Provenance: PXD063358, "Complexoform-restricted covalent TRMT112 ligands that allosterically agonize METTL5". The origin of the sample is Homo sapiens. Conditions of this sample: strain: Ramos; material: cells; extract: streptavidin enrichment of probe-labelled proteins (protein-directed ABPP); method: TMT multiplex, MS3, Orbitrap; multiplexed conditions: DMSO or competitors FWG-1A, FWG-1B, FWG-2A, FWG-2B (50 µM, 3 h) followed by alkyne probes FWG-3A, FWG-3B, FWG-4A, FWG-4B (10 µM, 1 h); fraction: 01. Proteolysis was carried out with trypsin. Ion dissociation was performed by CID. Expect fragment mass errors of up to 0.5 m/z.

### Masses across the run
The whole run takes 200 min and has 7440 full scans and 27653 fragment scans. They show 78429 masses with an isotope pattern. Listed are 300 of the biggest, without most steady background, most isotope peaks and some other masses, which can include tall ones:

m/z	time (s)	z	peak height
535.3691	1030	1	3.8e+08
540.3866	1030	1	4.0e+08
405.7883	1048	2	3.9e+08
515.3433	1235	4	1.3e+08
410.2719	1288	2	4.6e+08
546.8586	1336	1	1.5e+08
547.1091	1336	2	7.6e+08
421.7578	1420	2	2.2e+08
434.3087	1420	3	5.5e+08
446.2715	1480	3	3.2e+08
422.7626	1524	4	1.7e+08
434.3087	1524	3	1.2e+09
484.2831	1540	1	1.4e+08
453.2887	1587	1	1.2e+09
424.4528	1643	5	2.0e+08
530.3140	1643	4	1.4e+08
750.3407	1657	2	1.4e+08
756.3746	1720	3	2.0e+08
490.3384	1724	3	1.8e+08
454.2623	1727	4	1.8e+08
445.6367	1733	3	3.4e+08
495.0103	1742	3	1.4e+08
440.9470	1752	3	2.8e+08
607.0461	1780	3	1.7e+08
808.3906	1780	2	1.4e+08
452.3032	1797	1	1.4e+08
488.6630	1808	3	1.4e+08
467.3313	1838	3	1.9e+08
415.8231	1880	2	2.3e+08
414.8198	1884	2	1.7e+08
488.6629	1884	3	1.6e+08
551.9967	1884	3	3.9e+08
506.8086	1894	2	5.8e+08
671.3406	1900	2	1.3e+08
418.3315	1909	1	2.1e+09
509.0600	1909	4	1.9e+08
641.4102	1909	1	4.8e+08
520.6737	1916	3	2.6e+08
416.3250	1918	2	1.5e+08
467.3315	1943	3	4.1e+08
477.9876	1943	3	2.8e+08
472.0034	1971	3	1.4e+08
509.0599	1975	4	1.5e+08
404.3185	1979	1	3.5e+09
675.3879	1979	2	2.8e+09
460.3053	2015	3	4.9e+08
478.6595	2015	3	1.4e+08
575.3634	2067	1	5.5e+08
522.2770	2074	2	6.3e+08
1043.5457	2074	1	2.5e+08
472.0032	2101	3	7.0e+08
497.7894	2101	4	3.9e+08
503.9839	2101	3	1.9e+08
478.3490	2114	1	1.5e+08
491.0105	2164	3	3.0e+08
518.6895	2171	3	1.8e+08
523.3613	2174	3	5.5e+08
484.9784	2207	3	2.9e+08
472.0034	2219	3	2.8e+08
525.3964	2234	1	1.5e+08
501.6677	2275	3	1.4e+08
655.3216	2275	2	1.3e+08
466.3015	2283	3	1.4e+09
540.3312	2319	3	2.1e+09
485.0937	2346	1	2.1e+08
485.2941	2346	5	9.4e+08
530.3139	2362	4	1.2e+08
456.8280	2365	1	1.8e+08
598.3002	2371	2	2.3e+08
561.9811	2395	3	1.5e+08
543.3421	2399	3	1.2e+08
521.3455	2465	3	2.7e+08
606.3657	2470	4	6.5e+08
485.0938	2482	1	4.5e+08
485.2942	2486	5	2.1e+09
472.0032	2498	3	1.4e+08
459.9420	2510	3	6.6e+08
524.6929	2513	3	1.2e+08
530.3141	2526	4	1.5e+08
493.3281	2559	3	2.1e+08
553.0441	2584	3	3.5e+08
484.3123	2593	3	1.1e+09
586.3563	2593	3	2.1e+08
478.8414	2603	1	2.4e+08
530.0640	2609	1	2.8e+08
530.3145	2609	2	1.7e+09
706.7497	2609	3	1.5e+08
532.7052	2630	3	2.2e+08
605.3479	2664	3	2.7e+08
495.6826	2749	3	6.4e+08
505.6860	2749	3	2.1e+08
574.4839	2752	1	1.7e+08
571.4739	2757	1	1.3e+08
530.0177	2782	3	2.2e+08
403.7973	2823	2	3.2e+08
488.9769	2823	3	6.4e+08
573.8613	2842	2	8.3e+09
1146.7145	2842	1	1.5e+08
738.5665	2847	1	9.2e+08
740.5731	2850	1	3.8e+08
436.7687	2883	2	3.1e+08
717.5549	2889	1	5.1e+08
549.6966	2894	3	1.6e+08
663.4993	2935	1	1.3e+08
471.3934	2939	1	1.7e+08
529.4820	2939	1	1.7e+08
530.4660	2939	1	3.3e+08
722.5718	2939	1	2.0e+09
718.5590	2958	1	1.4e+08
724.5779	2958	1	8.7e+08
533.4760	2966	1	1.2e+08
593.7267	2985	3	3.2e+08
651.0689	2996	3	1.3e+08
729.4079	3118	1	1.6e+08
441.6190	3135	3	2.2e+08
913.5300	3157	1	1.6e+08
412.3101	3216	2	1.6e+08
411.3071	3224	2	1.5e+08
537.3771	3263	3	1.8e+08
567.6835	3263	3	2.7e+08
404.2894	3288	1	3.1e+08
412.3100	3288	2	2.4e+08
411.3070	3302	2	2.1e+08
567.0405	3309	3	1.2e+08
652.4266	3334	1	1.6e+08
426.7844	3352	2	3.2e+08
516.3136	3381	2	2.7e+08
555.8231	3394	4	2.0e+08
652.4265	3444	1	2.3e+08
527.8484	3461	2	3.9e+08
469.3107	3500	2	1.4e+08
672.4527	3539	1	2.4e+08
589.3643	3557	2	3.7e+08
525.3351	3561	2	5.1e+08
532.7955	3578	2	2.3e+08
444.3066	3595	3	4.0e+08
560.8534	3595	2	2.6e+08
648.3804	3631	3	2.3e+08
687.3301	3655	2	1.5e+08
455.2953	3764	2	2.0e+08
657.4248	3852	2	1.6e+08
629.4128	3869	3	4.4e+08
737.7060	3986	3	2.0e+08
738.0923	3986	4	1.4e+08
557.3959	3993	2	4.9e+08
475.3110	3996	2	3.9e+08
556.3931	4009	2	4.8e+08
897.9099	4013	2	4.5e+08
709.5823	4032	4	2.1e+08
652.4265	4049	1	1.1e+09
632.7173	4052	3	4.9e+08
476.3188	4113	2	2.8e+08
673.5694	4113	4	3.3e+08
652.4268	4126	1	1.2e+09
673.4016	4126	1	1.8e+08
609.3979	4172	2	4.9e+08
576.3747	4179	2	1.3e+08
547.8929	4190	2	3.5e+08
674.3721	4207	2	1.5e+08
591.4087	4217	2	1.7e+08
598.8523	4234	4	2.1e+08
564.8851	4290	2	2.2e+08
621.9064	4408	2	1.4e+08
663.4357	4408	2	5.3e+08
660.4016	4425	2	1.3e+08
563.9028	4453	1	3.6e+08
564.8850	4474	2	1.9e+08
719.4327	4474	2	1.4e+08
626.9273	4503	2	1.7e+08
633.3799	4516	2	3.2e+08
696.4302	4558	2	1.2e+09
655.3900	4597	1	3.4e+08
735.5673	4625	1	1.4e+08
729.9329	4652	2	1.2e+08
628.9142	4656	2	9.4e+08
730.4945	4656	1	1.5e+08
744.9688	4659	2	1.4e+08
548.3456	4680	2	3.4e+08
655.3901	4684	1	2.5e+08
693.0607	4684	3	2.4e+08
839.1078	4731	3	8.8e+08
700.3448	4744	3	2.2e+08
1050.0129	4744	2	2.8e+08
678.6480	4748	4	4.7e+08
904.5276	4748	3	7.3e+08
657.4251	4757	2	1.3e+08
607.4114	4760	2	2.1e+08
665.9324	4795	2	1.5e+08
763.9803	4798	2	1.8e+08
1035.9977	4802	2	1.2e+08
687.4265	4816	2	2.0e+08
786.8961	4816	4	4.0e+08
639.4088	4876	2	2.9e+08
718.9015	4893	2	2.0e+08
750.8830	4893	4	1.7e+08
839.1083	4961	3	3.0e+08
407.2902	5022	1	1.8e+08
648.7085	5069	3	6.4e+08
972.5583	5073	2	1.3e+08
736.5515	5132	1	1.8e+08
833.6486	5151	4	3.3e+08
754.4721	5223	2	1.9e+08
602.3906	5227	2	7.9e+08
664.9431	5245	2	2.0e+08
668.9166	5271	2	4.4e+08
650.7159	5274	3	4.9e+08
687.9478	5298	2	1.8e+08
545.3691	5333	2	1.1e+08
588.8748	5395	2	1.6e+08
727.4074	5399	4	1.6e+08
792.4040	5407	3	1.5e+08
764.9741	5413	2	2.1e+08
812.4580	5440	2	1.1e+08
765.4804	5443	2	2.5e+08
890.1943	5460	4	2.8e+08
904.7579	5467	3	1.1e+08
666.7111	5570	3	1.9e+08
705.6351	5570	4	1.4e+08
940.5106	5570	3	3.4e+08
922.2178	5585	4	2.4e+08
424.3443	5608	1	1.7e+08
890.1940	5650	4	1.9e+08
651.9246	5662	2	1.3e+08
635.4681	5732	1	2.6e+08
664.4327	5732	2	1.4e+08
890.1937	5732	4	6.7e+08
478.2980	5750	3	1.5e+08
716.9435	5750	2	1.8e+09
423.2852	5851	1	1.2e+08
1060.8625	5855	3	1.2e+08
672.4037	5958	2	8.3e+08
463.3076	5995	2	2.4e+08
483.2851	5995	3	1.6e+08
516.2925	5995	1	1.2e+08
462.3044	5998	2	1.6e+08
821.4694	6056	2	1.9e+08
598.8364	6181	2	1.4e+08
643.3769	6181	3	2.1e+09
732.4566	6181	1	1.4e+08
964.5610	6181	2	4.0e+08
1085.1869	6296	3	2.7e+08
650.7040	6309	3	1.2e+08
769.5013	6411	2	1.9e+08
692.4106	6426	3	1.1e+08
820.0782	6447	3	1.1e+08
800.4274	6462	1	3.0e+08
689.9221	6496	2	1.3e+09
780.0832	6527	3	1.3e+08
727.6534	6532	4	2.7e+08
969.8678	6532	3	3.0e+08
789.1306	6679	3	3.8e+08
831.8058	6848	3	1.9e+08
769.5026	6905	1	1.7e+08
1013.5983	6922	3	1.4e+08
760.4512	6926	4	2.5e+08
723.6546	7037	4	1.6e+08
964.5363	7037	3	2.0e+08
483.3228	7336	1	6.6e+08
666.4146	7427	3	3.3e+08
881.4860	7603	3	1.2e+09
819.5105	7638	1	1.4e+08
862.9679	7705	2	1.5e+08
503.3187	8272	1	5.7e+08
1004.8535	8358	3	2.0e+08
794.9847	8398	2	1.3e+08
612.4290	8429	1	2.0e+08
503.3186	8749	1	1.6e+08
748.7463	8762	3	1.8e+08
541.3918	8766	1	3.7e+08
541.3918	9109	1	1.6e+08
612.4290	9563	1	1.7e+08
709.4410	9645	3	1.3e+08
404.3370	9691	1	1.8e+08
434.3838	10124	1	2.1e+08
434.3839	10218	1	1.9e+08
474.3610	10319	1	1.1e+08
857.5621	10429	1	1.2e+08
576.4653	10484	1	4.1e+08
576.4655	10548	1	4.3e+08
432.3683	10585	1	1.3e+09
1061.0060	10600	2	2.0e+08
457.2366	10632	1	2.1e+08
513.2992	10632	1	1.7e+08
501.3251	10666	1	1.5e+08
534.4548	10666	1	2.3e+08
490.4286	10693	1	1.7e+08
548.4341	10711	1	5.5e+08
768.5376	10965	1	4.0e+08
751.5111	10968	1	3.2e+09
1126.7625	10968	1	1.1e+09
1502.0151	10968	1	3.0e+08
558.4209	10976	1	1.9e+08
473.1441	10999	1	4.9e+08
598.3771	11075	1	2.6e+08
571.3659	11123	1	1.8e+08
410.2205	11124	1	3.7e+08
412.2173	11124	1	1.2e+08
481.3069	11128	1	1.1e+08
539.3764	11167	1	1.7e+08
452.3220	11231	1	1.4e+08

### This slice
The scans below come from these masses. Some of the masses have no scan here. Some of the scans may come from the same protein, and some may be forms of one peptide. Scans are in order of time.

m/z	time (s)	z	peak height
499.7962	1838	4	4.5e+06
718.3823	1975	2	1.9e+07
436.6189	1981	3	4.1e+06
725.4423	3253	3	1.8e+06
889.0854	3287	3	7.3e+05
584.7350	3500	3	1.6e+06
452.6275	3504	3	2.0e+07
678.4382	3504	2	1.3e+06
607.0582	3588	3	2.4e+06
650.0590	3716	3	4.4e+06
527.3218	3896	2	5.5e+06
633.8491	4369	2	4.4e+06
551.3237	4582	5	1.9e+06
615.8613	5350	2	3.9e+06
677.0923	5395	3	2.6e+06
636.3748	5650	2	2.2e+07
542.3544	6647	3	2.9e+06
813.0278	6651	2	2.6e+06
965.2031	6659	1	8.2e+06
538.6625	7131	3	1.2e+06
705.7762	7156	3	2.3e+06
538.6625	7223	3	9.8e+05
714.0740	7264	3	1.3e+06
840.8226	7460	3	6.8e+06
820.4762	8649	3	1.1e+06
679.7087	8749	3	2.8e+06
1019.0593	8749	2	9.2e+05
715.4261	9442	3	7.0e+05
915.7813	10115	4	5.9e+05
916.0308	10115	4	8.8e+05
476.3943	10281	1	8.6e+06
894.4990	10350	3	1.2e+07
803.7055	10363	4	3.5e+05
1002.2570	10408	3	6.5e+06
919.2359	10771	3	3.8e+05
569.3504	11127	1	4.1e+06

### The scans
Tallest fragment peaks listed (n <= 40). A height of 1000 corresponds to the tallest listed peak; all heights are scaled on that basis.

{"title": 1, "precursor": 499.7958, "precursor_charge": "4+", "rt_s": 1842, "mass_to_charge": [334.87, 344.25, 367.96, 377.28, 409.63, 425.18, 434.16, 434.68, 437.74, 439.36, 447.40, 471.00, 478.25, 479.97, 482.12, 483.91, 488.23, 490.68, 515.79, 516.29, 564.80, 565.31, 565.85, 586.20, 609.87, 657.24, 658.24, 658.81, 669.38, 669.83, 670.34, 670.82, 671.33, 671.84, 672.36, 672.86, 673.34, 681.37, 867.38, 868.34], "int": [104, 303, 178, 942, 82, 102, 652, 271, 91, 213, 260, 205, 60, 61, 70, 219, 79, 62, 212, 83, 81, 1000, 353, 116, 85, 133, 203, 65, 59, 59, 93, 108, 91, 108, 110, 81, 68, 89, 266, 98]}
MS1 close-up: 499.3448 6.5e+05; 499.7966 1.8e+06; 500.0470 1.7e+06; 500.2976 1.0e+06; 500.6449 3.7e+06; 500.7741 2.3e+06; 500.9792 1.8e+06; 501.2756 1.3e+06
Labelled peaks: 586.20 [y4] | 657.24 [y5 +A] | 867.38 [y7 +PL] | 434.16 [y7++] | 483.91 [y8++ +V] | 437.74 [b2++ +[TMTpro]-K[TMTpro]H] | 515.79 [b4++ +GV] | 565.31 [b5++ +V] | 670.82 [b7++ +PL] | 868.34 [y7 M+1]
Rank 1: [TMTpro]-K[TMTpro]HGVVPLATYM[Oxidation]R
Chance of being right: 0.95
Lower-ranked matches: none close

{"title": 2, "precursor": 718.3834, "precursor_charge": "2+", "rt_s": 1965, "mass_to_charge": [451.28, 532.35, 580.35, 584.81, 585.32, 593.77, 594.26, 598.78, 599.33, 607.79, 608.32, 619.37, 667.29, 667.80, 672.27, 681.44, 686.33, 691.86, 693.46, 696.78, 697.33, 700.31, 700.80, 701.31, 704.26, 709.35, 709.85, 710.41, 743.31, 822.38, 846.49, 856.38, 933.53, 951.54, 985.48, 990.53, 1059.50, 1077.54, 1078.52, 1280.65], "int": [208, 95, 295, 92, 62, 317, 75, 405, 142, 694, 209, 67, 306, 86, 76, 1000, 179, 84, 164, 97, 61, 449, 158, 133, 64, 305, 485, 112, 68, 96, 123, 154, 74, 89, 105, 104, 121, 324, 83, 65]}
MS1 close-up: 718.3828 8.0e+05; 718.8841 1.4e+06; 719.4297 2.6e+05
Labelled peaks: 451.28 [y1 +K[TMTpro]] | 580.35 [y2 +E] | 693.46 [y3 +I] | 822.38 [y4 +E] | 951.54 [y5 +E] | 743.31 [b6] | 856.38 [b7 +I] | 985.48 [b8 +E] | 933.53 [y5-H2O] | 709.85 [parent-H2O++]
Rank 1: NEQLEEIEK[TMTpro]
Chance of being right: 0.99
Lower-ranked matches: none close

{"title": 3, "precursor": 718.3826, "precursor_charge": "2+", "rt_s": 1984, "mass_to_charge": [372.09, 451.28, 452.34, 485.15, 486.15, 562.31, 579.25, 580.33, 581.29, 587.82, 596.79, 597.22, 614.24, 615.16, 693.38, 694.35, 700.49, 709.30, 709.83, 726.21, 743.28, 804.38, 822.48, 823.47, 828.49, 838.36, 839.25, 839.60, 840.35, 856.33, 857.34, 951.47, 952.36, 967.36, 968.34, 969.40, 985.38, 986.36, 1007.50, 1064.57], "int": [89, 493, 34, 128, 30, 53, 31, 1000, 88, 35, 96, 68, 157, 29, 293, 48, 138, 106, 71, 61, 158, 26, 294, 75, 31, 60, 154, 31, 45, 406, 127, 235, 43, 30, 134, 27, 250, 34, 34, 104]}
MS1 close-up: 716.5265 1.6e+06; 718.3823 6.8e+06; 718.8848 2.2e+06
The same precursor as scan 2 and at about the same time. Shared peaks include that scan's b6, b7, b8, y1, y2, y3, y4 and y5.
Labelled peaks: 451.28 [y1 +K[TMTpro]] | 580.33 [y2 +E] | 693.38 [y3 +I] | 822.48 [y4 +E] | 951.47 [y5 +E] | 1064.57 [y6 +L] | 596.79 [y7++ +Q] | 372.09 [b3 +NEQ] | 485.15 [b4 +L] | 614.24 [b5 +E] | 743.28 [b6 +E] | 856.33 [b7 +I] | 985.38 [b8 +E] | 562.31 [y2-H2O] | 804.38 [y4-H2O] | 587.82 [y7-H2O++] | 597.22 [b5-NH3] | 726.21 [b6-NH3] | 838.36 [b7-H2O] | 839.25 [b7-NH3] | 967.36 [b8-H2O] | 968.34 [b8-NH3] | 709.30 [parent-H2O++] | 452.34 [y1 M+1] | 486.15 [b4 M+1] | 581.29 [y2 M+1] | 615.16 [b5 M+1] | 694.35 [y3 M+1] | 823.47 [y4 M+1] | 857.34 [b7 M+1] | 952.36 [y5 M+1] | 969.40 [b8-NH3 M+1] | 986.36 [b8 M+1]
Rank 1: NEQLEEIEK[TMTpro]
Chance of being right: 0.99
Lower-ranked matches: none close

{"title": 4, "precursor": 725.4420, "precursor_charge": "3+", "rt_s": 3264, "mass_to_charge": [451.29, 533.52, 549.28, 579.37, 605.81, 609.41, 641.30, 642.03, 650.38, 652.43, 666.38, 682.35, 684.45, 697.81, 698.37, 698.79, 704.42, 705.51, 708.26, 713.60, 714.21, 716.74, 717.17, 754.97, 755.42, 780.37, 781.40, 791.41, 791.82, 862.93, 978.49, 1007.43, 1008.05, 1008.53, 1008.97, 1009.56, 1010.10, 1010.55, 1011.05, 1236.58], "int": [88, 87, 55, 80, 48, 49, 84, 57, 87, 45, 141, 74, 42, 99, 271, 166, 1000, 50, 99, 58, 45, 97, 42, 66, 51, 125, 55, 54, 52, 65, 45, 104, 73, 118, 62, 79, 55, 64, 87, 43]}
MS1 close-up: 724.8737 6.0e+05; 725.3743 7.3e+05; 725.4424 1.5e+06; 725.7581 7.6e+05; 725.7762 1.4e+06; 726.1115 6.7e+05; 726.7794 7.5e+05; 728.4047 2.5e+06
Labelled peaks: 451.29 [y1 +K[TMTpro]] | 605.81 [b5++] | 641.30 [b6++ +A]
Rank 1: [TMTpro]-M[Oxidation]RK[TMTpro]AVAEELAK[TMTpro]
Chance of being right: 0.35
Lower-ranked matches: something unlisted - 0.65

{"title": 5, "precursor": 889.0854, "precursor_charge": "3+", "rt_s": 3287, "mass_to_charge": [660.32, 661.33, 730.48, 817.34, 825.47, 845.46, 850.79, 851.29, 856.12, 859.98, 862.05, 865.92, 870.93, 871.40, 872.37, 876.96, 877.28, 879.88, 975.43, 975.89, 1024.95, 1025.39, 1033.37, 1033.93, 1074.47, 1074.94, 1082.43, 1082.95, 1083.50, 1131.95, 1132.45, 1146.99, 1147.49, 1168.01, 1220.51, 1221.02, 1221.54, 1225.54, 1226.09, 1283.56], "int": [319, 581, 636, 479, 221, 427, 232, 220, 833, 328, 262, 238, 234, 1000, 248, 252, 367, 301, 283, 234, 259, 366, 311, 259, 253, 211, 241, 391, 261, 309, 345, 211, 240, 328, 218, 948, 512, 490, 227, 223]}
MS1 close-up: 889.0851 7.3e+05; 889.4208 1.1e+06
Labelled peaks: no ion series assigned
Rank 1: unknown

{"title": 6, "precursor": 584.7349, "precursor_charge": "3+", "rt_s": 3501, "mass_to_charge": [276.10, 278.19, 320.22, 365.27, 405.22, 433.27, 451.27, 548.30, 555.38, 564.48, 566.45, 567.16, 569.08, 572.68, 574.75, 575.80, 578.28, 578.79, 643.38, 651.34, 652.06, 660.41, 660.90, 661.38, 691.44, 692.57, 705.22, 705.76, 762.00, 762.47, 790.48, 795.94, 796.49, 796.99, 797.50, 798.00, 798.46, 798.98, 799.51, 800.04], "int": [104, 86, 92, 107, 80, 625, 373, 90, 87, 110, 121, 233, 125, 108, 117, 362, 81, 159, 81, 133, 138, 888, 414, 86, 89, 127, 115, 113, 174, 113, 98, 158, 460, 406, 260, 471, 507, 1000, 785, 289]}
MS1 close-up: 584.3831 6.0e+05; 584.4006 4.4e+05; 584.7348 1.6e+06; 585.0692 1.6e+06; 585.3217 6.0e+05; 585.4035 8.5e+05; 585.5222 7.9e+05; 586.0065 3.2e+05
Labelled peaks: 451.27 [y1 +K[TMTpro]] | 555.38 [y4++ +LLK[TMTpro]] | 660.41 [y6++ +PI] | 433.27 [b1 +[TMTpro]-Q] | 643.38 [b3 +PI] | 405.22 [a1] | 578.79 [parent-H2O+++]
Rank 1: [TMTpro]-QPILLK[TMTpro]K[TMTpro]
Chance of being right: 0.25
Lower-ranked matches: something unlisted - 0.75

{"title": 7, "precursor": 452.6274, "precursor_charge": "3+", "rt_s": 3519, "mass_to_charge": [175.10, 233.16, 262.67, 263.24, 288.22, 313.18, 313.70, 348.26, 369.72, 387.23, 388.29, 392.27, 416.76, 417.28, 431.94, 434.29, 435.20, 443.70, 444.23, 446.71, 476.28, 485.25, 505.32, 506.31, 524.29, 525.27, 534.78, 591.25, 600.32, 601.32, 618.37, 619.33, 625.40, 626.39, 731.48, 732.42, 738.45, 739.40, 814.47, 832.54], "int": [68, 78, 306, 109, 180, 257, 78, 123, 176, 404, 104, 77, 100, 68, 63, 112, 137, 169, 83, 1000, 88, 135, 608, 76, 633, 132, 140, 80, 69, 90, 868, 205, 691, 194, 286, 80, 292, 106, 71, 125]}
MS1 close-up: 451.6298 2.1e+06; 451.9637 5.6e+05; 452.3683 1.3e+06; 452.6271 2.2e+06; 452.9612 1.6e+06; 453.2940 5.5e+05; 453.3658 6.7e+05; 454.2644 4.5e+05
Labelled peaks: 175.10 [y1 +R] | 288.22 [y2 +I] | 387.23 [y3 +V] | 524.29 [y4 +H] | 262.67 [y4++] | 625.40 [y5 +T] | 313.18 [y5++] | 738.45 [y6 +L] | 369.72 [y6++] | 392.27 [b1 +[TMTpro]-S] | 505.32 [b2 +I] | 618.37 [b3 +I] | 731.48 [b4 +L] | 832.54 [b5 +T] | 416.76 [b5++] | 485.25 [b6++ +H] | 534.78 [b7++ +V] | 591.25 [b8++ +I] | 600.32 [b3-H2O] | 814.47 [b5-H2O] | 476.28 [b6-H2O++] | 446.71 [parent-H2O+++] | 388.29 [y3 M+1] | 506.31 [b2 M+1] | 525.27 [y4 M+1] | 619.33 [b3 M+1] | 626.39 [y5 M+1] | 732.42 [b4 M+1] | 739.40 [y6 M+1]
Rank 1: [TMTpro]-SIILTHVIR
Chance of being right: 0.99
Lower-ranked matches: none close

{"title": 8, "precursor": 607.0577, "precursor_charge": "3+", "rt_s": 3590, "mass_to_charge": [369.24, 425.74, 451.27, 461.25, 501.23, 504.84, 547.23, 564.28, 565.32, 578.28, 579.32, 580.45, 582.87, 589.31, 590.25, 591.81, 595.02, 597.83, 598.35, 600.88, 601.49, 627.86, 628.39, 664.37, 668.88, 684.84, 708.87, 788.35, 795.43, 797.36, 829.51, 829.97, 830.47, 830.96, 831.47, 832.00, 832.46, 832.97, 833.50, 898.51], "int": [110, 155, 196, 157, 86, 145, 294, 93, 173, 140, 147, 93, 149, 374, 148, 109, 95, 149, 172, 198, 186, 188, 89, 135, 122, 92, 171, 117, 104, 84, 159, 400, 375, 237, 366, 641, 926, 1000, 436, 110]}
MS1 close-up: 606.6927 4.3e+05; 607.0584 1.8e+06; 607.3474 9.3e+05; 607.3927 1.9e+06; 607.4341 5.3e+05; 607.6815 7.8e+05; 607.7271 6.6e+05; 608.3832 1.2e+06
Labelled peaks: 451.27 [y1 +K[TMTpro]] | 565.32 [y2 +N] | 664.37 [y3 +V] | 898.51 [y5 +SF] | 369.24 [b1++ +[TMTpro]-K[TMTpro]] | 504.84 [b4++ +IAS] | 578.28 [b5++ +F] | 627.86 [b6++ +V] | 684.84 [b7++ +N]
Rank 1: [TMTpro]-K[TMTpro]IASFVNK[TMTpro]
Chance of being right: 0.99
Lower-ranked matches: none close

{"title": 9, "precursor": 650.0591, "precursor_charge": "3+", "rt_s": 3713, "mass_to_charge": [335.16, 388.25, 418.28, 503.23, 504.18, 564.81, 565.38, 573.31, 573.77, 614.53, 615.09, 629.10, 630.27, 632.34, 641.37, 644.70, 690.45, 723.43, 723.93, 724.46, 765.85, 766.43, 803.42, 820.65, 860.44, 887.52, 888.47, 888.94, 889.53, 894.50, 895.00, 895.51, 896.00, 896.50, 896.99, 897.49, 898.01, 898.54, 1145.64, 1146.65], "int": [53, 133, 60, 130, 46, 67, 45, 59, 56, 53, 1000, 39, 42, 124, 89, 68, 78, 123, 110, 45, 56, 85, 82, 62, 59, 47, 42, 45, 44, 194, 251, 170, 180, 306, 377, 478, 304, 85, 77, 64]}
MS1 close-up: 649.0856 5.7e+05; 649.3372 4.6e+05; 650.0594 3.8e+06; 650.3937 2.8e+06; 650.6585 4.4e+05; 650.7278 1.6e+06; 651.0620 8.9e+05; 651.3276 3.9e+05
Labelled peaks: 503.23 [y4] | 1145.64 [y7 +PLK[TMTpro]] | 573.31 [y7++] | 766.43 [y11++] | 418.28 [b1 +[TMTpro]-I] | 690.45 [b4 +GTN] | 803.42 [b5 +L] | 723.43 [b8++ +PLK[TMTpro]] | 887.52 [b11++ +PC[Carbamidomethyl]A] | 388.25 [y3-H2O] | 504.18 [y4 M+1] | 1146.65 [y7 M+1]
Rank 1: [TMTpro]-IGTNLPLK[TMTpro]PC[Carbamidomethyl]AR
Chance of being right: 0.90
Lower-ranked matches: none close

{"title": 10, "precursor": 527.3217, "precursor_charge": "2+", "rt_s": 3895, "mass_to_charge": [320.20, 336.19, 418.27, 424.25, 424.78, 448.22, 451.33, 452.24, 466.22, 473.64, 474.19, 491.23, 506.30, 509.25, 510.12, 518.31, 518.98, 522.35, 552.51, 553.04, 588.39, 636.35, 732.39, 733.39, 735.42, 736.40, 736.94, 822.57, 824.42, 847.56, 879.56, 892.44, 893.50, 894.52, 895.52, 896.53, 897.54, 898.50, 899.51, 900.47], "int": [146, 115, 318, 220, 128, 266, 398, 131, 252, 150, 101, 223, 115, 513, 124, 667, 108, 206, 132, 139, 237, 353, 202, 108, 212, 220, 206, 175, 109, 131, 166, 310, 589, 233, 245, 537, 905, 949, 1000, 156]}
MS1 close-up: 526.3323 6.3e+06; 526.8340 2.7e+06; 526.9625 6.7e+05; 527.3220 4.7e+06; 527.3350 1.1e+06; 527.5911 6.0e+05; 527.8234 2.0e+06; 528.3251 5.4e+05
Labelled peaks: 466.22 [y4] | 636.35 [y6 +GL] | 418.27 [b1 +[TMTpro]-L] | 588.39 [b3 +GL] | 735.42 [b4 +F] | 822.57 [b5 +S] | 879.56 [b6 +G] | 448.22 [y4-H2O] | 518.31 [parent-H2O++]
Rank 1: [TMTpro]-LGLFSGR
Chance of being right: 0.90
Lower-ranked matches: [TMTpro]-IAVSGFR - 0.05
More than one peptide fits the precursor and some of the fragments.

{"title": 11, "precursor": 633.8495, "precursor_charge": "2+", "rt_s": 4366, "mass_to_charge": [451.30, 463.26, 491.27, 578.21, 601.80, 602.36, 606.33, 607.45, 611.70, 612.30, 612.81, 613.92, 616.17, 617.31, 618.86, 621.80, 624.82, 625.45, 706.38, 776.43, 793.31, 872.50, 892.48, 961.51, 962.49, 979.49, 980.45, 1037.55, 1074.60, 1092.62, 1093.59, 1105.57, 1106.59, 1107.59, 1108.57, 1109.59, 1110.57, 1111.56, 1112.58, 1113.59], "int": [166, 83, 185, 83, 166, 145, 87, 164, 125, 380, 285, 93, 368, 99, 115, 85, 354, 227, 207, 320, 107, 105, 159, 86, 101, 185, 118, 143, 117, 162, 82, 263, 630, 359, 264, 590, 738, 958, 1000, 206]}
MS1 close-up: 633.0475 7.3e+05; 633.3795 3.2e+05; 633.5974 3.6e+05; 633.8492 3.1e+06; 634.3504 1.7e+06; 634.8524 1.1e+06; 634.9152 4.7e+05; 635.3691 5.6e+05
Labelled peaks: 776.43 [y6] | 491.27 [b1 +[TMTpro]-W] | 578.21 [b2 +S] | 706.38 [b3 +Q] | 892.48 [b4 +W] | 979.49 [b5 +S] | 1092.62 [b6 +L] | 961.51 [b5-H2O] | 962.49 [b5-NH3] | 1074.60 [b6-H2O] | 463.26 [a1] | 624.82 [parent-H2O++] | 980.45 [b5 M+1] | 1093.59 [b6 M+1]
Rank 1: [TMTpro]-WSQWSLR
Chance of being right: 0.99
Lower-ranked matches: none close

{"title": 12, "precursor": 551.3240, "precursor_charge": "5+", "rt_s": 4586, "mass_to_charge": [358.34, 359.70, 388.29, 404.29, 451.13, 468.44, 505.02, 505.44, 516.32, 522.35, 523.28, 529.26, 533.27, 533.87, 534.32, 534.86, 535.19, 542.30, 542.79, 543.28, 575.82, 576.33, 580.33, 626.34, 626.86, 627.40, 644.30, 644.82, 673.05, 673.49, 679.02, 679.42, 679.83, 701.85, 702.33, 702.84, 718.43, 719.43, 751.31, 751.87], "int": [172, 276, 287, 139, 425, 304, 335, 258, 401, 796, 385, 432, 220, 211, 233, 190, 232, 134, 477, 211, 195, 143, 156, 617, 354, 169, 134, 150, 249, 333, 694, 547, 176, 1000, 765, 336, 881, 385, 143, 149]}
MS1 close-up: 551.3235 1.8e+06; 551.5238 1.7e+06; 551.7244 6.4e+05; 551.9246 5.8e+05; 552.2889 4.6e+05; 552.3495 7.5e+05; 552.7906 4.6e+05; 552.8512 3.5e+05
Labelled peaks: 522.35 [y4] | 718.43 [y6 +PV] | 451.13 [y9+++ +VTK[TMTpro]] | 580.33 [b8++] | 644.82 [b9++ +Q] | 701.85 [b10++ +D] | 751.87 [b11++ +V] | 542.30 [b3-H2O] | 719.43 [y6 M+1]
Rank 1: [TMTpro]-AALAHPFFQDVTK[TMTpro]PVPHLR
Chance of being right: 0.90
Lower-ranked matches: none close

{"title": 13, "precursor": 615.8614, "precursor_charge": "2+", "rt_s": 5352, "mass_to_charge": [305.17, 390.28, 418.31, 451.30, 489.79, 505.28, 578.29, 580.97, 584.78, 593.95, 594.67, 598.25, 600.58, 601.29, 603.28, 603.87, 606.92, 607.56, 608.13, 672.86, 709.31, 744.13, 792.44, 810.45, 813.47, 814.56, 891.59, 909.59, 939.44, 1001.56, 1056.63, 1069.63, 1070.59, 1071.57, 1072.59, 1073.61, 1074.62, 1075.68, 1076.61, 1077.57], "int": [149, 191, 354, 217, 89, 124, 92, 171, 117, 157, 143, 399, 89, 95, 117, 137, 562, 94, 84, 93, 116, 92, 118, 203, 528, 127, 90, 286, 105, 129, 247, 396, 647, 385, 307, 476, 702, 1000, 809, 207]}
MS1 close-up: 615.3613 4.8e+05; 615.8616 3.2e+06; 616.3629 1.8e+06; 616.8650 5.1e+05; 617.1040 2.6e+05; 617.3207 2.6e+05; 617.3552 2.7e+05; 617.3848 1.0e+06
Labelled peaks: 813.47 [y7] | 418.31 [b1 +[TMTpro]-L] | 810.45 [b5] | 909.59 [b6 +V] | 1056.63 [b7 +F] | 305.17 [y2-NH3] | 792.44 [b5-H2O] | 891.59 [b6-H2O] | 390.28 [a1] | 505.28 [b2 or y4-NH3] | 709.31 [b4 or y6-NH3] | 606.92 [parent-H2O++] | 814.56 [y7 M+1]
Rank 1: [TMTpro]-LSFGTVFR
Chance of being right: 0.99
Lower-ranked matches: none close

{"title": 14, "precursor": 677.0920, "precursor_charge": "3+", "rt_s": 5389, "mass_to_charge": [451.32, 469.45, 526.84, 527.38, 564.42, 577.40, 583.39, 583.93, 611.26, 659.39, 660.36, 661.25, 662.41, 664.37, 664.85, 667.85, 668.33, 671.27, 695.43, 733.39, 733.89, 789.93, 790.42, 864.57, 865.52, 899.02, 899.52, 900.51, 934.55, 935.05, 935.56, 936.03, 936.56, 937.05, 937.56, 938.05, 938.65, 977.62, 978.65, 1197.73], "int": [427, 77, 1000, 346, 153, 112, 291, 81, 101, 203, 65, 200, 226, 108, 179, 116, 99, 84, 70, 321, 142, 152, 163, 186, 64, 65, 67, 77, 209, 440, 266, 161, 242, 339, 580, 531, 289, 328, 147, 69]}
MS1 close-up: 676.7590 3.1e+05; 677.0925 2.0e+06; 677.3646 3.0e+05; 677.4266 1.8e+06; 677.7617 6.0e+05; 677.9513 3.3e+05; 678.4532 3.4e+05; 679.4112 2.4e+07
Labelled peaks: 451.32 [y1 +K[TMTpro]] | 564.42 [y2 +I] | 864.57 [y4 +WN] | 977.62 [y5 +I] | 937.56 [b3 +[TMTpro]-SK[TMTpro]L] | 469.45 [b3++] | 526.84 [b4++ +D] | 583.39 [b5++ +I] | 733.39 [b7++ +WN] | 790.42 [b8++ +I] | 671.27 [parent-H2O+++] | 865.52 [y4 M+1] | 978.65 [y5 M+1]
Rank 1: [TMTpro]-SK[TMTpro]LDIWNIK[TMTpro]
Chance of being right: 0.99
Lower-ranked matches: none close

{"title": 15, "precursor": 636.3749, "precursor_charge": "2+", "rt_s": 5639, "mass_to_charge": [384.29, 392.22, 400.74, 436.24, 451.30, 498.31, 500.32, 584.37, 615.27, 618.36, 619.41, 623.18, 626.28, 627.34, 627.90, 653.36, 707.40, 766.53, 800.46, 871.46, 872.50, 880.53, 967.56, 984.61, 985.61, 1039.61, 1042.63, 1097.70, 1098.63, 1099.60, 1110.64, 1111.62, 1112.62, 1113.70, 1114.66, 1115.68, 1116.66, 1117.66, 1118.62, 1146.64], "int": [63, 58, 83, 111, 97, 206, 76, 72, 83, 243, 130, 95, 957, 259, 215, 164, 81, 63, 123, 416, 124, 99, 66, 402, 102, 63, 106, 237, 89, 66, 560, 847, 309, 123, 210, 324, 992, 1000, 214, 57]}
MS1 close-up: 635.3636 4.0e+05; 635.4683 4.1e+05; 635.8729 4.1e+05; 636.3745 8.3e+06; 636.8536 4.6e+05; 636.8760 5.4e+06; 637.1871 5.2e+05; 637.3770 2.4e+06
Labelled peaks: 619.41 [y5] | 766.53 [y6 +F] | 880.53 [y7 +N] | 392.22 [b1 +[TMTpro]-S] | 653.36 [b3 +NF] | 800.46 [b4 +F] | 871.46 [b5 +A] | 984.61 [b6 +I] | 1097.70 [b7 +I] | 384.29 [y3-NH3] | 967.56 [b6-NH3] | 872.50 [b5 M+1] | 985.61 [b6 M+1] | 1098.63 [b7 M+1]
Rank 1: [TMTpro]-SNFFAIIR
Chance of being right: 0.99
Lower-ranked matches: none close

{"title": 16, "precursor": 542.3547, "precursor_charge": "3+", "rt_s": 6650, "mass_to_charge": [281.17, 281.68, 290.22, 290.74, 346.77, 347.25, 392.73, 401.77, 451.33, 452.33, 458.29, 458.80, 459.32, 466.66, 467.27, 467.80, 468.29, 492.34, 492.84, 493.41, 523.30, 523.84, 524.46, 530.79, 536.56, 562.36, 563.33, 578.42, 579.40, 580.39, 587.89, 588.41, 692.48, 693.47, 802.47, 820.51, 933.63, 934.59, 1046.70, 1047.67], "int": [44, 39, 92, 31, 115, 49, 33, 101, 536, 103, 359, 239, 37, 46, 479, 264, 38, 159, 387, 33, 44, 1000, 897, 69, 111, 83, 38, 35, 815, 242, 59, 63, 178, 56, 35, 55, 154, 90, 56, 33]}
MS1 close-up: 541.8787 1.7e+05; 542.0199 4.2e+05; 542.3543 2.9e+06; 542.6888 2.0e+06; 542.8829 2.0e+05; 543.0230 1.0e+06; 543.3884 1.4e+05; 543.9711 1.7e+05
Labelled peaks: 451.33 [y1 +K[TMTpro]] | 579.40 [y2 +Q] | 290.22 [y2++] | 692.48 [y3 +I] | 346.77 [y3++] | 820.51 [b5] | 933.63 [b6 +L] | 467.27 [b6++] | 1046.70 [b7 +I] | 523.84 [b7++] | 587.89 [b8++ +Q] | 562.36 [y2-NH3] | 802.47 [b5-H2O] | 401.77 [b5-H2O++] | 458.29 [b6-H2O++] | 536.56 [parent-H2O+++] | 452.33 [y1 M+1] | 563.33 [y2-NH3 M+1] | 580.39 [y2 M+1] | 693.47 [y3 M+1] | 934.59 [b6 M+1] | 1047.67 [b7 M+1]
Rank 1: [TMTpro]-SILTTLIQK[TMTpro]
Chance of being right: 0.99
Lower-ranked matches: none close

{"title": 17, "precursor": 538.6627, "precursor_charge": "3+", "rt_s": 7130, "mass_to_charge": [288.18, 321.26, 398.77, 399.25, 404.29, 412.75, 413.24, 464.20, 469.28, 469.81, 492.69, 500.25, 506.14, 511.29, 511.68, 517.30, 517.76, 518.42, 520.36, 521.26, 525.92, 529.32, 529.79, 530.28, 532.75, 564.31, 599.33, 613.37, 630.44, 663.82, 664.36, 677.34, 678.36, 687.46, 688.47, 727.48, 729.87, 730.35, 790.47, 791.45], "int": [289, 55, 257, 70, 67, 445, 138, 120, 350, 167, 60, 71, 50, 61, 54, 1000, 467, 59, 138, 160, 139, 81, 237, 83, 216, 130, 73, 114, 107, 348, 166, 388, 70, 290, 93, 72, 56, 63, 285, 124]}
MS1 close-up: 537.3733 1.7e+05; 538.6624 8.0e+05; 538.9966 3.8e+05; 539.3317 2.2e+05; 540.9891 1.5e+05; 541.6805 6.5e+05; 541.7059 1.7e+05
Labelled peaks: 288.18 [y2 +LR] | 564.31 [y4 +M[Oxidation]E] | 677.34 [y5 +L] | 790.47 [y6 +L] | 464.20 [y7++ +H] | 492.69 [y8++ +G] | 404.29 [b1 +[TMTpro]-V] | 517.30 [b2 +L] | 630.44 [b3 +L] | 687.46 [b4 +G] | 412.75 [b5++ +H] | 469.28 [b6++ +L] | 525.92 [b7++ +L] | 599.33 [b8++ +M[Oxidation]] | 663.82 [b9++ +E] | 399.25 [y3-H2O] | 532.75 [parent-H2O+++] | 678.36 [y5 M+1] | 688.47 [b4 M+1] | 791.45 [y6 M+1]
Rank 1: [TMTpro]-VLLGHLLM[Oxidation]ELR
Chance of being right: 0.99
Lower-ranked matches: none close

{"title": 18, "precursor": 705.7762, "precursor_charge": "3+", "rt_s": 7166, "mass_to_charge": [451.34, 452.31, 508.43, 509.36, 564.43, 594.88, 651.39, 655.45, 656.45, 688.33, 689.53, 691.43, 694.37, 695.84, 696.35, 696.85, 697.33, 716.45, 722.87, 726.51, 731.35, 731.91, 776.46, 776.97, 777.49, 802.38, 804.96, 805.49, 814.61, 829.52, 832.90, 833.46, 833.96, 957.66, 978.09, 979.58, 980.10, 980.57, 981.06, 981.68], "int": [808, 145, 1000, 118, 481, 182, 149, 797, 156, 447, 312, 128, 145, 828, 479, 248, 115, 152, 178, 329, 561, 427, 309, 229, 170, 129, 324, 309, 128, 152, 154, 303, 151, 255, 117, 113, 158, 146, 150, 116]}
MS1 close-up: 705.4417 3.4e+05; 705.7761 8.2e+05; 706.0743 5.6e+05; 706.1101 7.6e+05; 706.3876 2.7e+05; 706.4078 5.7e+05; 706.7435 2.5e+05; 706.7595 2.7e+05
Labelled peaks: 451.34 [y1 +K[TMTpro]] | 564.43 [y2 +L] | 814.61 [y4 +LH] | 594.88 [b9++] | 651.39 [b10++ +L] | 833.46 [b13++ +LHL] | 776.46 [b5 or b12++] | 452.31 [y1 M+1]
Rank 1: [TMTpro]-TAVISIGNQLLHLK[TMTpro]
Chance of being right: 0.90
Lower-ranked matches: none close

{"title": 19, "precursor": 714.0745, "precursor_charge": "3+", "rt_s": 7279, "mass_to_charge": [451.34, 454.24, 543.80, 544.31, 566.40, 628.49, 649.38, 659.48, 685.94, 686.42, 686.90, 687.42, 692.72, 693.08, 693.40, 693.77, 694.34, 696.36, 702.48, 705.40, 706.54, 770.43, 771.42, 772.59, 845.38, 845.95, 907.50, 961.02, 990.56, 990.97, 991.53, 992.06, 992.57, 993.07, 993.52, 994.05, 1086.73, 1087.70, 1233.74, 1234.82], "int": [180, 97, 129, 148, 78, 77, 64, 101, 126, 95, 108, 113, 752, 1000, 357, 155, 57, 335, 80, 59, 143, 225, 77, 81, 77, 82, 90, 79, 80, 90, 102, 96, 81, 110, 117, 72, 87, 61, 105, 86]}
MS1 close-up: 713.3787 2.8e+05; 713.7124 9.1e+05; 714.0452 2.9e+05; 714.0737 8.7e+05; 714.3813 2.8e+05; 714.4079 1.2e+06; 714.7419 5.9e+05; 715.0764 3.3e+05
Labelled peaks: 451.34 [y1 +K[TMTpro]] | 566.40 [y2 +D] | 770.43 [y4 +GM[Oxidation]] | 907.50 [y5 +H] | 454.24 [y5++] | 659.48 [b3 +[TMTpro]-LQL] | 772.59 [b4 +L] | 1086.73 [b7 +SNL] | 544.31 [b7++] | 1233.74 [b8 +F] | 685.94 [b9++ +H] | 845.95 [b12++ +GM[Oxidation]D] | 696.36 [y3-NH3] | 705.40 [b10-H2O++] | 771.42 [y4 M+1] | 1087.70 [b7 M+1] | 1234.82 [b8 M+1]
Rank 1: [TMTpro]-LQLLSNLFHGM[Oxidation]DK[TMTpro]
Chance of being right: 0.99
Lower-ranked matches: none close

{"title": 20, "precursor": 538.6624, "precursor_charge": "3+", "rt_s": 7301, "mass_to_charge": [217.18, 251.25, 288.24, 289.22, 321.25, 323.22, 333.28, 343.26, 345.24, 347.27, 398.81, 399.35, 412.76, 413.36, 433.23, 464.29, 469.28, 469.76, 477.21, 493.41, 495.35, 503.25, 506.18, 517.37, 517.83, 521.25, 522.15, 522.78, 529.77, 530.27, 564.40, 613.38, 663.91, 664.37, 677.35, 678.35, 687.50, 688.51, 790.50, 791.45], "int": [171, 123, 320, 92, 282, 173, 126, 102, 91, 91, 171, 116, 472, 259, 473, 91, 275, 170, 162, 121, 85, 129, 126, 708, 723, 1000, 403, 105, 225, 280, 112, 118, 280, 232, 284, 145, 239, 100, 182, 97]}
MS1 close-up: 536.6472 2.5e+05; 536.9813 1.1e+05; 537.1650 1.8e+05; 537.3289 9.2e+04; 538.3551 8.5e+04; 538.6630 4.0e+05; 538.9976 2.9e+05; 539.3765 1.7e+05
Same precursor as scan 17, but 3 min later. Shared peaks include that scan's b5++, b6++, b9++, y2, y4, y5, y6 and y7++.
Labelled peaks: 288.24 [y2 +LR] | 564.40 [y4 +M[Oxidation]E] | 677.35 [y5 +L] | 790.50 [y6 +L] | 464.29 [y7++ +H] | 517.37 [b2 +[TMTpro]-VL] | 687.50 [b4 +LG] | 412.76 [b5++ +H] | 469.28 [b6++ +L] | 663.91 [b9++ +LM[Oxidation]E] | 678.35 [y5 M+1] | 688.51 [b4 M+1] | 791.45 [y6 M+1]
Rank 1: [TMTpro]-VLLGHLLM[Oxidation]ELR
Chance of being right: 0.99
Lower-ranked matches: none close

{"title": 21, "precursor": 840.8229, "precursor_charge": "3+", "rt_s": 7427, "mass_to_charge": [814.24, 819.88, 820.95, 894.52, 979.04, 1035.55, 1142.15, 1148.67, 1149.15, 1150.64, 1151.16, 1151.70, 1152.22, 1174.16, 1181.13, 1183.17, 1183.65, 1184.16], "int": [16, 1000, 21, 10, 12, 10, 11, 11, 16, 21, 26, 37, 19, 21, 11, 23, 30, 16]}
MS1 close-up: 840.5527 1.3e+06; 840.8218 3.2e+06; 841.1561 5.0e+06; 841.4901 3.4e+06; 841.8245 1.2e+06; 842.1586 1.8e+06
Labelled peaks: 1174.16 [b19++]
Rank 1: [TMTpro]-M[Oxidation]LSELPALGISGIRPTYILR
Chance of being right: 0.60
Lower-ranked matches: something unlisted - 0.40

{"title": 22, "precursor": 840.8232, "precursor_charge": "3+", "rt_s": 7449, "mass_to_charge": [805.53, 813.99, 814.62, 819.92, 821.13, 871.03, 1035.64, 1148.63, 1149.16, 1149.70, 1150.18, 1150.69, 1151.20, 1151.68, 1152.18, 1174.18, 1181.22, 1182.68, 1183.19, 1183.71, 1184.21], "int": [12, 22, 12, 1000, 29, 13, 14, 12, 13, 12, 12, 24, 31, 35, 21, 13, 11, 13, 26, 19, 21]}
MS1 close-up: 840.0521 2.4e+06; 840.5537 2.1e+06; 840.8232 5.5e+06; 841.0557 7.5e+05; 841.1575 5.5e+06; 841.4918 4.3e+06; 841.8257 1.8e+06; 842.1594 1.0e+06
Labelled peaks: 813.99 [y15++]
Rank 1: [TMTpro]-M[Oxidation]LSELPALGISGIRPTYILR
Chance of being right: 0.60
Lower-ranked matches: something unlisted - 0.40

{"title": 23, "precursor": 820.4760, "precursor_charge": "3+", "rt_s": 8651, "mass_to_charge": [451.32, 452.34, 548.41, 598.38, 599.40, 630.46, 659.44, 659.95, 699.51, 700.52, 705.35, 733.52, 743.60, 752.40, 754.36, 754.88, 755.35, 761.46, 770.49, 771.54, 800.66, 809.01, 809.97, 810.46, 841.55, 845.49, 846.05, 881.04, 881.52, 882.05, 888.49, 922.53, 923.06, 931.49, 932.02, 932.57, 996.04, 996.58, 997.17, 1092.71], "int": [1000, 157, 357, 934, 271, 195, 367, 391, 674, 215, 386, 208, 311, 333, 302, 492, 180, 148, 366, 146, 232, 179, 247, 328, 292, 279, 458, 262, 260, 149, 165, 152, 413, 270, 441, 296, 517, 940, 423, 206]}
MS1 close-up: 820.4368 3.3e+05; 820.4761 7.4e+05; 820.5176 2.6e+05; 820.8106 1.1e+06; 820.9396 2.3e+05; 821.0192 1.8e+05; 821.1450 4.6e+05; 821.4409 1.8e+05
Labelled peaks: no ion series assigned
Rank 1: unidentified

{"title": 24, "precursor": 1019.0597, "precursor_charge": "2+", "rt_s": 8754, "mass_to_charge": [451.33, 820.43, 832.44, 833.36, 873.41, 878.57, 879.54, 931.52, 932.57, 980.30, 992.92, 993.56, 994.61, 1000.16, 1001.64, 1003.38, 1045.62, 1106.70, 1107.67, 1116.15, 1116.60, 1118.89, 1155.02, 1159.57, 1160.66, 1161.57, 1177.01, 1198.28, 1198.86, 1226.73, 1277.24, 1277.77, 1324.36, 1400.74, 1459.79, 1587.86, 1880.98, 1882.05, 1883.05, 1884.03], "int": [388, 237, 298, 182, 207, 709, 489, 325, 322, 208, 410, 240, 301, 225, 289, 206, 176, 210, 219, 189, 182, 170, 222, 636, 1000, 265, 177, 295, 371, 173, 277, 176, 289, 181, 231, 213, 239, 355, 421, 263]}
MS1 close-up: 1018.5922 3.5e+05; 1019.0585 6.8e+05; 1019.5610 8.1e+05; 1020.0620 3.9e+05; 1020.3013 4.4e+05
Labelled peaks: 451.33 [y1 +K[TMTpro]] | 878.57 [y4 +WLQ] | 993.56 [y5 +D] | 1106.70 [y6 +L] | 832.44 [b4] | 931.52 [b5 +V] | 1159.57 [b7 +LD] | 833.36 [b4 M+1] | 879.54 [y4 M+1]
Rank 1: [TMTpro]-GC[Carbamidomethyl]YFVLDWLQK[TMTpro]
Chance of being right: 0.99
Lower-ranked matches: none close

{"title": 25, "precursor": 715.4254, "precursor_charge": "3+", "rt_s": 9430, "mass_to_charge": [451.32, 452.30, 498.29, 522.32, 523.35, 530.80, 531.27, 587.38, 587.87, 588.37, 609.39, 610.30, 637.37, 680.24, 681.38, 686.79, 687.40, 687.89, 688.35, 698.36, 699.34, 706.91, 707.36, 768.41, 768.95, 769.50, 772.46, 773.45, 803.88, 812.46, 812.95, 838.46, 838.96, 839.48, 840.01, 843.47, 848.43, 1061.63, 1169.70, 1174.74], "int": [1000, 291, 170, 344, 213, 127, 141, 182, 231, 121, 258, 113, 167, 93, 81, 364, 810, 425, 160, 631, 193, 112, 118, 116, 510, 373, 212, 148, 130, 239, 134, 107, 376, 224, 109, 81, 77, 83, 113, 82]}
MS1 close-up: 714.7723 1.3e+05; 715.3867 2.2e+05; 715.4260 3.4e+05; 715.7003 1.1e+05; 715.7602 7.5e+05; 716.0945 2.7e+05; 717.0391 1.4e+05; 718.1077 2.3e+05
Labelled peaks: 451.32 [y1 +K[TMTpro]] | 522.32 [y2 +A] | 609.39 [y3 +S] | 772.46 [y4 +Y] | 843.47 [y5 +A] | 531.27 [b7++] | 587.38 [b8++ +I] | 687.40 [b10++ +QA] | 768.41 [b11++ +Y] | 838.46 [b13-H2O++] | 452.30 [y1 M+1] | 610.30 [y3 M+1]
Rank 1: [TMTpro]-LVADMLLIQAYSAK[TMTpro]
Chance of being right: 0.90
Lower-ranked matches: none close

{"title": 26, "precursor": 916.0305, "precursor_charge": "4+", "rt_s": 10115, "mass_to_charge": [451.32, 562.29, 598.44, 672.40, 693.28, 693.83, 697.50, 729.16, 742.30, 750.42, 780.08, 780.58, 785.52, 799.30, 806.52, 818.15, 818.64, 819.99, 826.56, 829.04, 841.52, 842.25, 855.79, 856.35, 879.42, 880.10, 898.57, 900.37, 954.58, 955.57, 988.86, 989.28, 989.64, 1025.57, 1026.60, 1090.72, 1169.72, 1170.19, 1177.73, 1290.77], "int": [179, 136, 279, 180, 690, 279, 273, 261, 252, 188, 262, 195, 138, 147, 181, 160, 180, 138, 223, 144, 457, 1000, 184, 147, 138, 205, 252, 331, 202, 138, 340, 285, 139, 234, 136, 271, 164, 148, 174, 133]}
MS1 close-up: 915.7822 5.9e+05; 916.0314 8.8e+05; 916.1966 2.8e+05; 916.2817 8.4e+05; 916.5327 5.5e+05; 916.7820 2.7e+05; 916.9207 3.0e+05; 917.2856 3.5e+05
Labelled peaks: 451.32 [y1 +K[TMTpro]] | 598.44 [y2 +M[Oxidation]] | 697.50 [y3 +V] | 826.56 [y4 +E] | 954.58 [y5 +Q] | 841.52 [b11++] | 1025.57 [y6 or y17++] | 955.57 [y5 M+1]
Rank 1: [TMTpro]-K[TMTpro]LAYVAAGDLAPINAFIGGLAAQEVM[Oxidation]K[TMTpro] picked at isotope +1
Chance of being right: 0.90
Lower-ranked matches: none close

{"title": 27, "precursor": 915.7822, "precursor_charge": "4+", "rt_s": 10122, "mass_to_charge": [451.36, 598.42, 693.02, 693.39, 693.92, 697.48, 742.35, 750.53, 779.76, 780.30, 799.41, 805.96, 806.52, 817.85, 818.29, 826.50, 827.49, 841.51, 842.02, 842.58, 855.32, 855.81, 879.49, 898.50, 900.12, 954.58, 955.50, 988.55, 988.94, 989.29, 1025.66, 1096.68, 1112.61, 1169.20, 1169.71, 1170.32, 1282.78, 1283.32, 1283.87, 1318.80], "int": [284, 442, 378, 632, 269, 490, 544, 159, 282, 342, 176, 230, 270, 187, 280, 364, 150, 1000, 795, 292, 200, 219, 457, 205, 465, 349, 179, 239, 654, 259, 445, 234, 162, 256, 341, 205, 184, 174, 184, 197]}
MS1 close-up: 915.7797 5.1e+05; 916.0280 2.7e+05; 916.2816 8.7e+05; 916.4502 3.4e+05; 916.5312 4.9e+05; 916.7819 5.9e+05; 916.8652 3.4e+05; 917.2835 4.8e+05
Labelled peaks: 451.36 [y1 +K[TMTpro]] | 598.42 [y2 +M[Oxidation]] | 697.48 [y3 +V] | 826.50 [y4 +E] | 954.58 [y5 +Q] | 1025.66 [y6 +A] | 1096.68 [y7 +A] | 805.96 [b10++] | 841.51 [b11++ +A] | 1112.61 [b16++] | 1169.20 [b17++ +I] | 1282.78 [b20++ +GGL] | 827.49 [y4 M+1] | 955.50 [y5 M+1]
Rank 1: [TMTpro]-K[TMTpro]LAYVAAGDLAPINAFIGGLAAQEVM[Oxidation]K[TMTpro]
Chance of being right: 0.90
Lower-ranked matches: none close

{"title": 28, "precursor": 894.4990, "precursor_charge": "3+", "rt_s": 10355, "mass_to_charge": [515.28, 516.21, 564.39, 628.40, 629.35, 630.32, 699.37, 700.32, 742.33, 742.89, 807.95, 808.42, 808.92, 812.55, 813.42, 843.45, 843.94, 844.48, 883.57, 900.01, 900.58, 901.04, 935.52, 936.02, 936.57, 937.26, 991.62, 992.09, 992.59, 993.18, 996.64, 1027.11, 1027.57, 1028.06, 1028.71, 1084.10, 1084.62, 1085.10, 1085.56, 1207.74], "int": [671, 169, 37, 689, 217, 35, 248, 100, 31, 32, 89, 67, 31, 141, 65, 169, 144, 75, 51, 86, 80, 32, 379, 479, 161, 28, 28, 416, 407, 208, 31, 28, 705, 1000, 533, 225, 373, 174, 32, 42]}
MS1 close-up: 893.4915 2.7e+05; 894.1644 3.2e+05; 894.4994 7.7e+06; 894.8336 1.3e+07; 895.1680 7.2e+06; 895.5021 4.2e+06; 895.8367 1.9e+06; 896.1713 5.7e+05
Labelled peaks: 515.28 [y5] | 628.40 [y6 +L] | 699.37 [y7 +A] | 812.55 [y8 +L] | 883.57 [y9 +A] | 996.64 [y10 +L] | 807.95 [b13++] | 843.45 [b14++ +A] | 900.01 [b15++ +L] | 935.52 [b16++ +A] | 992.09 [b17++ +L] | 1028.06 [b18++ +A] | 1084.62 [b19++ +L] | 516.21 [y5 M+1] | 629.35 [y6 M+1] | 700.32 [y7 M+1] | 813.42 [y8 M+1]
Rank 1: [TMTpro]-ALDLGTFTGYSALALALALPADGR
Chance of being right: 0.90
Lower-ranked matches: none close

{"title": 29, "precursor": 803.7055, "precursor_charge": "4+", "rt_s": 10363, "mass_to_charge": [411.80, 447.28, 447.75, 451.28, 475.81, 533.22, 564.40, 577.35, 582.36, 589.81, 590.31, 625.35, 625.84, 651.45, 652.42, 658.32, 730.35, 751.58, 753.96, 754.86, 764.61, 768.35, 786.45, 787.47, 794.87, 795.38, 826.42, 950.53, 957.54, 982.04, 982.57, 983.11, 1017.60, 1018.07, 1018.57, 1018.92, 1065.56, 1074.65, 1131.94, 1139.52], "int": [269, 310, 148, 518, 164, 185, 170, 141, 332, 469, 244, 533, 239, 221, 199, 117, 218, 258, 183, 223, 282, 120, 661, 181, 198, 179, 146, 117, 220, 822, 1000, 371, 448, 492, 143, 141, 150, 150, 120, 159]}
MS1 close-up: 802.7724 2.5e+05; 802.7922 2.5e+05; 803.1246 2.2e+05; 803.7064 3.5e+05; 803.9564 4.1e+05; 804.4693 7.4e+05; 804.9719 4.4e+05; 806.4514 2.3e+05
Labelled peaks: 451.28 [y1 +K[TMTpro]] | 582.36 [y2 +M] | 1017.60 [y17++] | 1131.94 [y19++ +DL] | 751.58 [b4] | 950.53 [b7 +AAG] | 1065.56 [b8 +D] | 564.40 [y2-H2O] | 625.84 [y9++ or b10++] | 982.04 [y16++ or b17++]
Rank 1: [TMTpro]-LAYVAAGDLAPINAFIGGLAAQEVMK[TMTpro]
Chance of being right: 0.90
Lower-ranked matches: none close

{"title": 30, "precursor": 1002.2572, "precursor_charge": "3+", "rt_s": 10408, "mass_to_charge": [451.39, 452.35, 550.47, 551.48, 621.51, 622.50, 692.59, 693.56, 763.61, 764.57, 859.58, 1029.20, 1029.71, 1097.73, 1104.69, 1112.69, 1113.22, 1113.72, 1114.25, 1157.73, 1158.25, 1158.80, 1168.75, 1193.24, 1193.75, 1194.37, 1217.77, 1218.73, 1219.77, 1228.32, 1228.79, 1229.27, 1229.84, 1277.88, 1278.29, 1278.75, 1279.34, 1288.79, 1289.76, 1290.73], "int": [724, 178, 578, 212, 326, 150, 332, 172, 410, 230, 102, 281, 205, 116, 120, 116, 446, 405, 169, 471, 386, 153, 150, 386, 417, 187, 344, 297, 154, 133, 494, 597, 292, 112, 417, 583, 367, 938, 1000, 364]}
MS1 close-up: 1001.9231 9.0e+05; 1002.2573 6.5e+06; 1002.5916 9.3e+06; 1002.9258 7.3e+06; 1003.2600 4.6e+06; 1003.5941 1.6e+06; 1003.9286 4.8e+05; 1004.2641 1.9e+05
Labelled peaks: 1029.20 [y15++] | 1157.73 [y18++ +SIG] | 1113.72 [b15++] | 1104.69 [b15-H2O++]
Rank 1: [TMTpro]-TAVISIGNQLLHLK[TMTpro]ETDTATLR picked at isotope +2
Chance of being right: 0.60
Lower-ranked matches: something unlisted - 0.40

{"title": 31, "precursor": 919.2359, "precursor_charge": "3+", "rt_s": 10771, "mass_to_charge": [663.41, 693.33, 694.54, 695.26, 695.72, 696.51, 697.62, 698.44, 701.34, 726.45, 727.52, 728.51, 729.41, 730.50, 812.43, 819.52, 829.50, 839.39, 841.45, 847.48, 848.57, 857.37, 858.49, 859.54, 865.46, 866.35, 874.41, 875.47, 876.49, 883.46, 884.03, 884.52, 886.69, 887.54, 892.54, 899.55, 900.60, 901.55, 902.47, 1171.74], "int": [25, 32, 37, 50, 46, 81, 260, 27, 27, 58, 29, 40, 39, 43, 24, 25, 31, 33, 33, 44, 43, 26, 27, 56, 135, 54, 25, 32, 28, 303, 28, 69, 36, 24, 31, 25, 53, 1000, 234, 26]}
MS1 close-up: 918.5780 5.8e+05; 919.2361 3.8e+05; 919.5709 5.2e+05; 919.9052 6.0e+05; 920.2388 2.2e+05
Labelled peaks: no ion series assigned
Rank 1: unassigned

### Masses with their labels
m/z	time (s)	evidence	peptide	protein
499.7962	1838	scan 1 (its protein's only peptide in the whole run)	[TMTpro]-K[TMTpro]HGVVPLATYM[Oxidation]R	RPL21 (rests on one peptide)
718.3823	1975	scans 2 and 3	NEQLEEIEK[TMTpro]	SYNE2
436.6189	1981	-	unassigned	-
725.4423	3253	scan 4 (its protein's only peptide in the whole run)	[TMTpro]-M[Oxidation]RK[TMTpro]AVAEELAK[TMTpro] (only a guess)	TBRG4, if the peptide is right (rests on one peptide)
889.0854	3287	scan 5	unassigned	-
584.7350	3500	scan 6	[TMTpro]-QPILLK[TMTpro]K[TMTpro] (only a guess)	IDE, if the peptide is right
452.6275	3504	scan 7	[TMTpro]-SIILTHVIR	ELMO1
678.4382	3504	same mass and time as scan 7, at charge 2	[TMTpro]-SIILTHVIR	ELMO1
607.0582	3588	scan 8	[TMTpro]-K[TMTpro]IASFVNK[TMTpro]	ELMO1
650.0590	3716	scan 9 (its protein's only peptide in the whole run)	[TMTpro]-IGTNLPLK[TMTpro]PC[Carbamidomethyl]AR	MTFR1L (rests on one peptide)
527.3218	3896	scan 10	[TMTpro]-LGLFSGR	INTS5
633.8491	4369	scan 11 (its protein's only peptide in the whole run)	[TMTpro]-WSQWSLR	PPOX (rests on one peptide)
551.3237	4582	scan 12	[TMTpro]-AALAHPFFQDVTK[TMTpro]PVPHLR	CDK2
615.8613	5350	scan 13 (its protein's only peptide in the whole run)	[TMTpro]-LSFGTVFR	ZMYM2 (rests on one peptide)
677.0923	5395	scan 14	[TMTpro]-SK[TMTpro]LDIWNIK[TMTpro]	SYNE2
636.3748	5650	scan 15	[TMTpro]-SNFFAIIR	SYNE2
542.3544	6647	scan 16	[TMTpro]-SILTTLIQK[TMTpro]	SYNE2
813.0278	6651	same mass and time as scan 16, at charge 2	[TMTpro]-SILTTLIQK[TMTpro]	SYNE2
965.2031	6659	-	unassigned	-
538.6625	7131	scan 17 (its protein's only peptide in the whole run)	[TMTpro]-VLLGHLLM[Oxidation]ELR	FCRLA (rests on one peptide)
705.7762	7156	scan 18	[TMTpro]-TAVISIGNQLLHLK[TMTpro]	SYNE2
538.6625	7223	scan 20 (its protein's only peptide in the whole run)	[TMTpro]-VLLGHLLM[Oxidation]ELR	FCRLA (rests on one peptide)
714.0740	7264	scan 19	[TMTpro]-LQLLSNLFHGM[Oxidation]DK[TMTpro]	EIF3M
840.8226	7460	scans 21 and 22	[TMTpro]-M[Oxidation]LSELPALGISGIRPTYILR (uncertain)	LAS1L, if the peptide is right
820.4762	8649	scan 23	unassigned	-
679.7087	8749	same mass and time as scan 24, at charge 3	[TMTpro]-GC[Carbamidomethyl]YFVLDWLQK[TMTpro]	LAS1L
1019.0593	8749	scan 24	[TMTpro]-GC[Carbamidomethyl]YFVLDWLQK[TMTpro]	LAS1L
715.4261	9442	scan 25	[TMTpro]-LVADMLLIQAYSAK[TMTpro]	SYNE2
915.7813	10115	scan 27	[TMTpro]-K[TMTpro]LAYVAAGDLAPINAFIGGLAAQEVM[Oxidation]K[TMTpro]	UBA1
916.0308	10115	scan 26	[TMTpro]-K[TMTpro]LAYVAAGDLAPINAFIGGLAAQEVM[Oxidation]K[TMTpro] picked at isotope +1	UBA1
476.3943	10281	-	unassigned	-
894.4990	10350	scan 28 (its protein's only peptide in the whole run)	[TMTpro]-ALDLGTFTGYSALALALALPADGR	COMTD1 (rests on one peptide)
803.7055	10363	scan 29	[TMTpro]-LAYVAAGDLAPINAFIGGLAAQEVMK[TMTpro]	UBA1
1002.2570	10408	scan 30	[TMTpro]-TAVISIGNQLLHLK[TMTpro]ETDTATLR picked at isotope +2 (uncertain)	SYNE2, if the peptide is right
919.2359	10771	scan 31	unassigned	-
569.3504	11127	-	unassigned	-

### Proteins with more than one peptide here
- Scans 2, 3, 14, 15, 16, 18 and 25: 6 peptides of Nesprin-2 (SYNE2, Q8WXH0). These scans cover residues 500-508, 1545-1553, 2452-2460, 2837-2844, 4786-4799 and 5006-5019 of its 6885 residues. Scan 30 may belong here too.
- Scans 7 and 8: 2 peptides of Engulfment and cell motility protein 1 (ELMO1, Q92556). These scans cover residues 183-190 and 273-281 of its 727 residues.
- Scans 26, 27 and 29: 2 peptides of Ubiquitin-like modifier-activating enzyme 1 (UBA1, P22314). These scans cover residues 385-411 of its 1058 residues.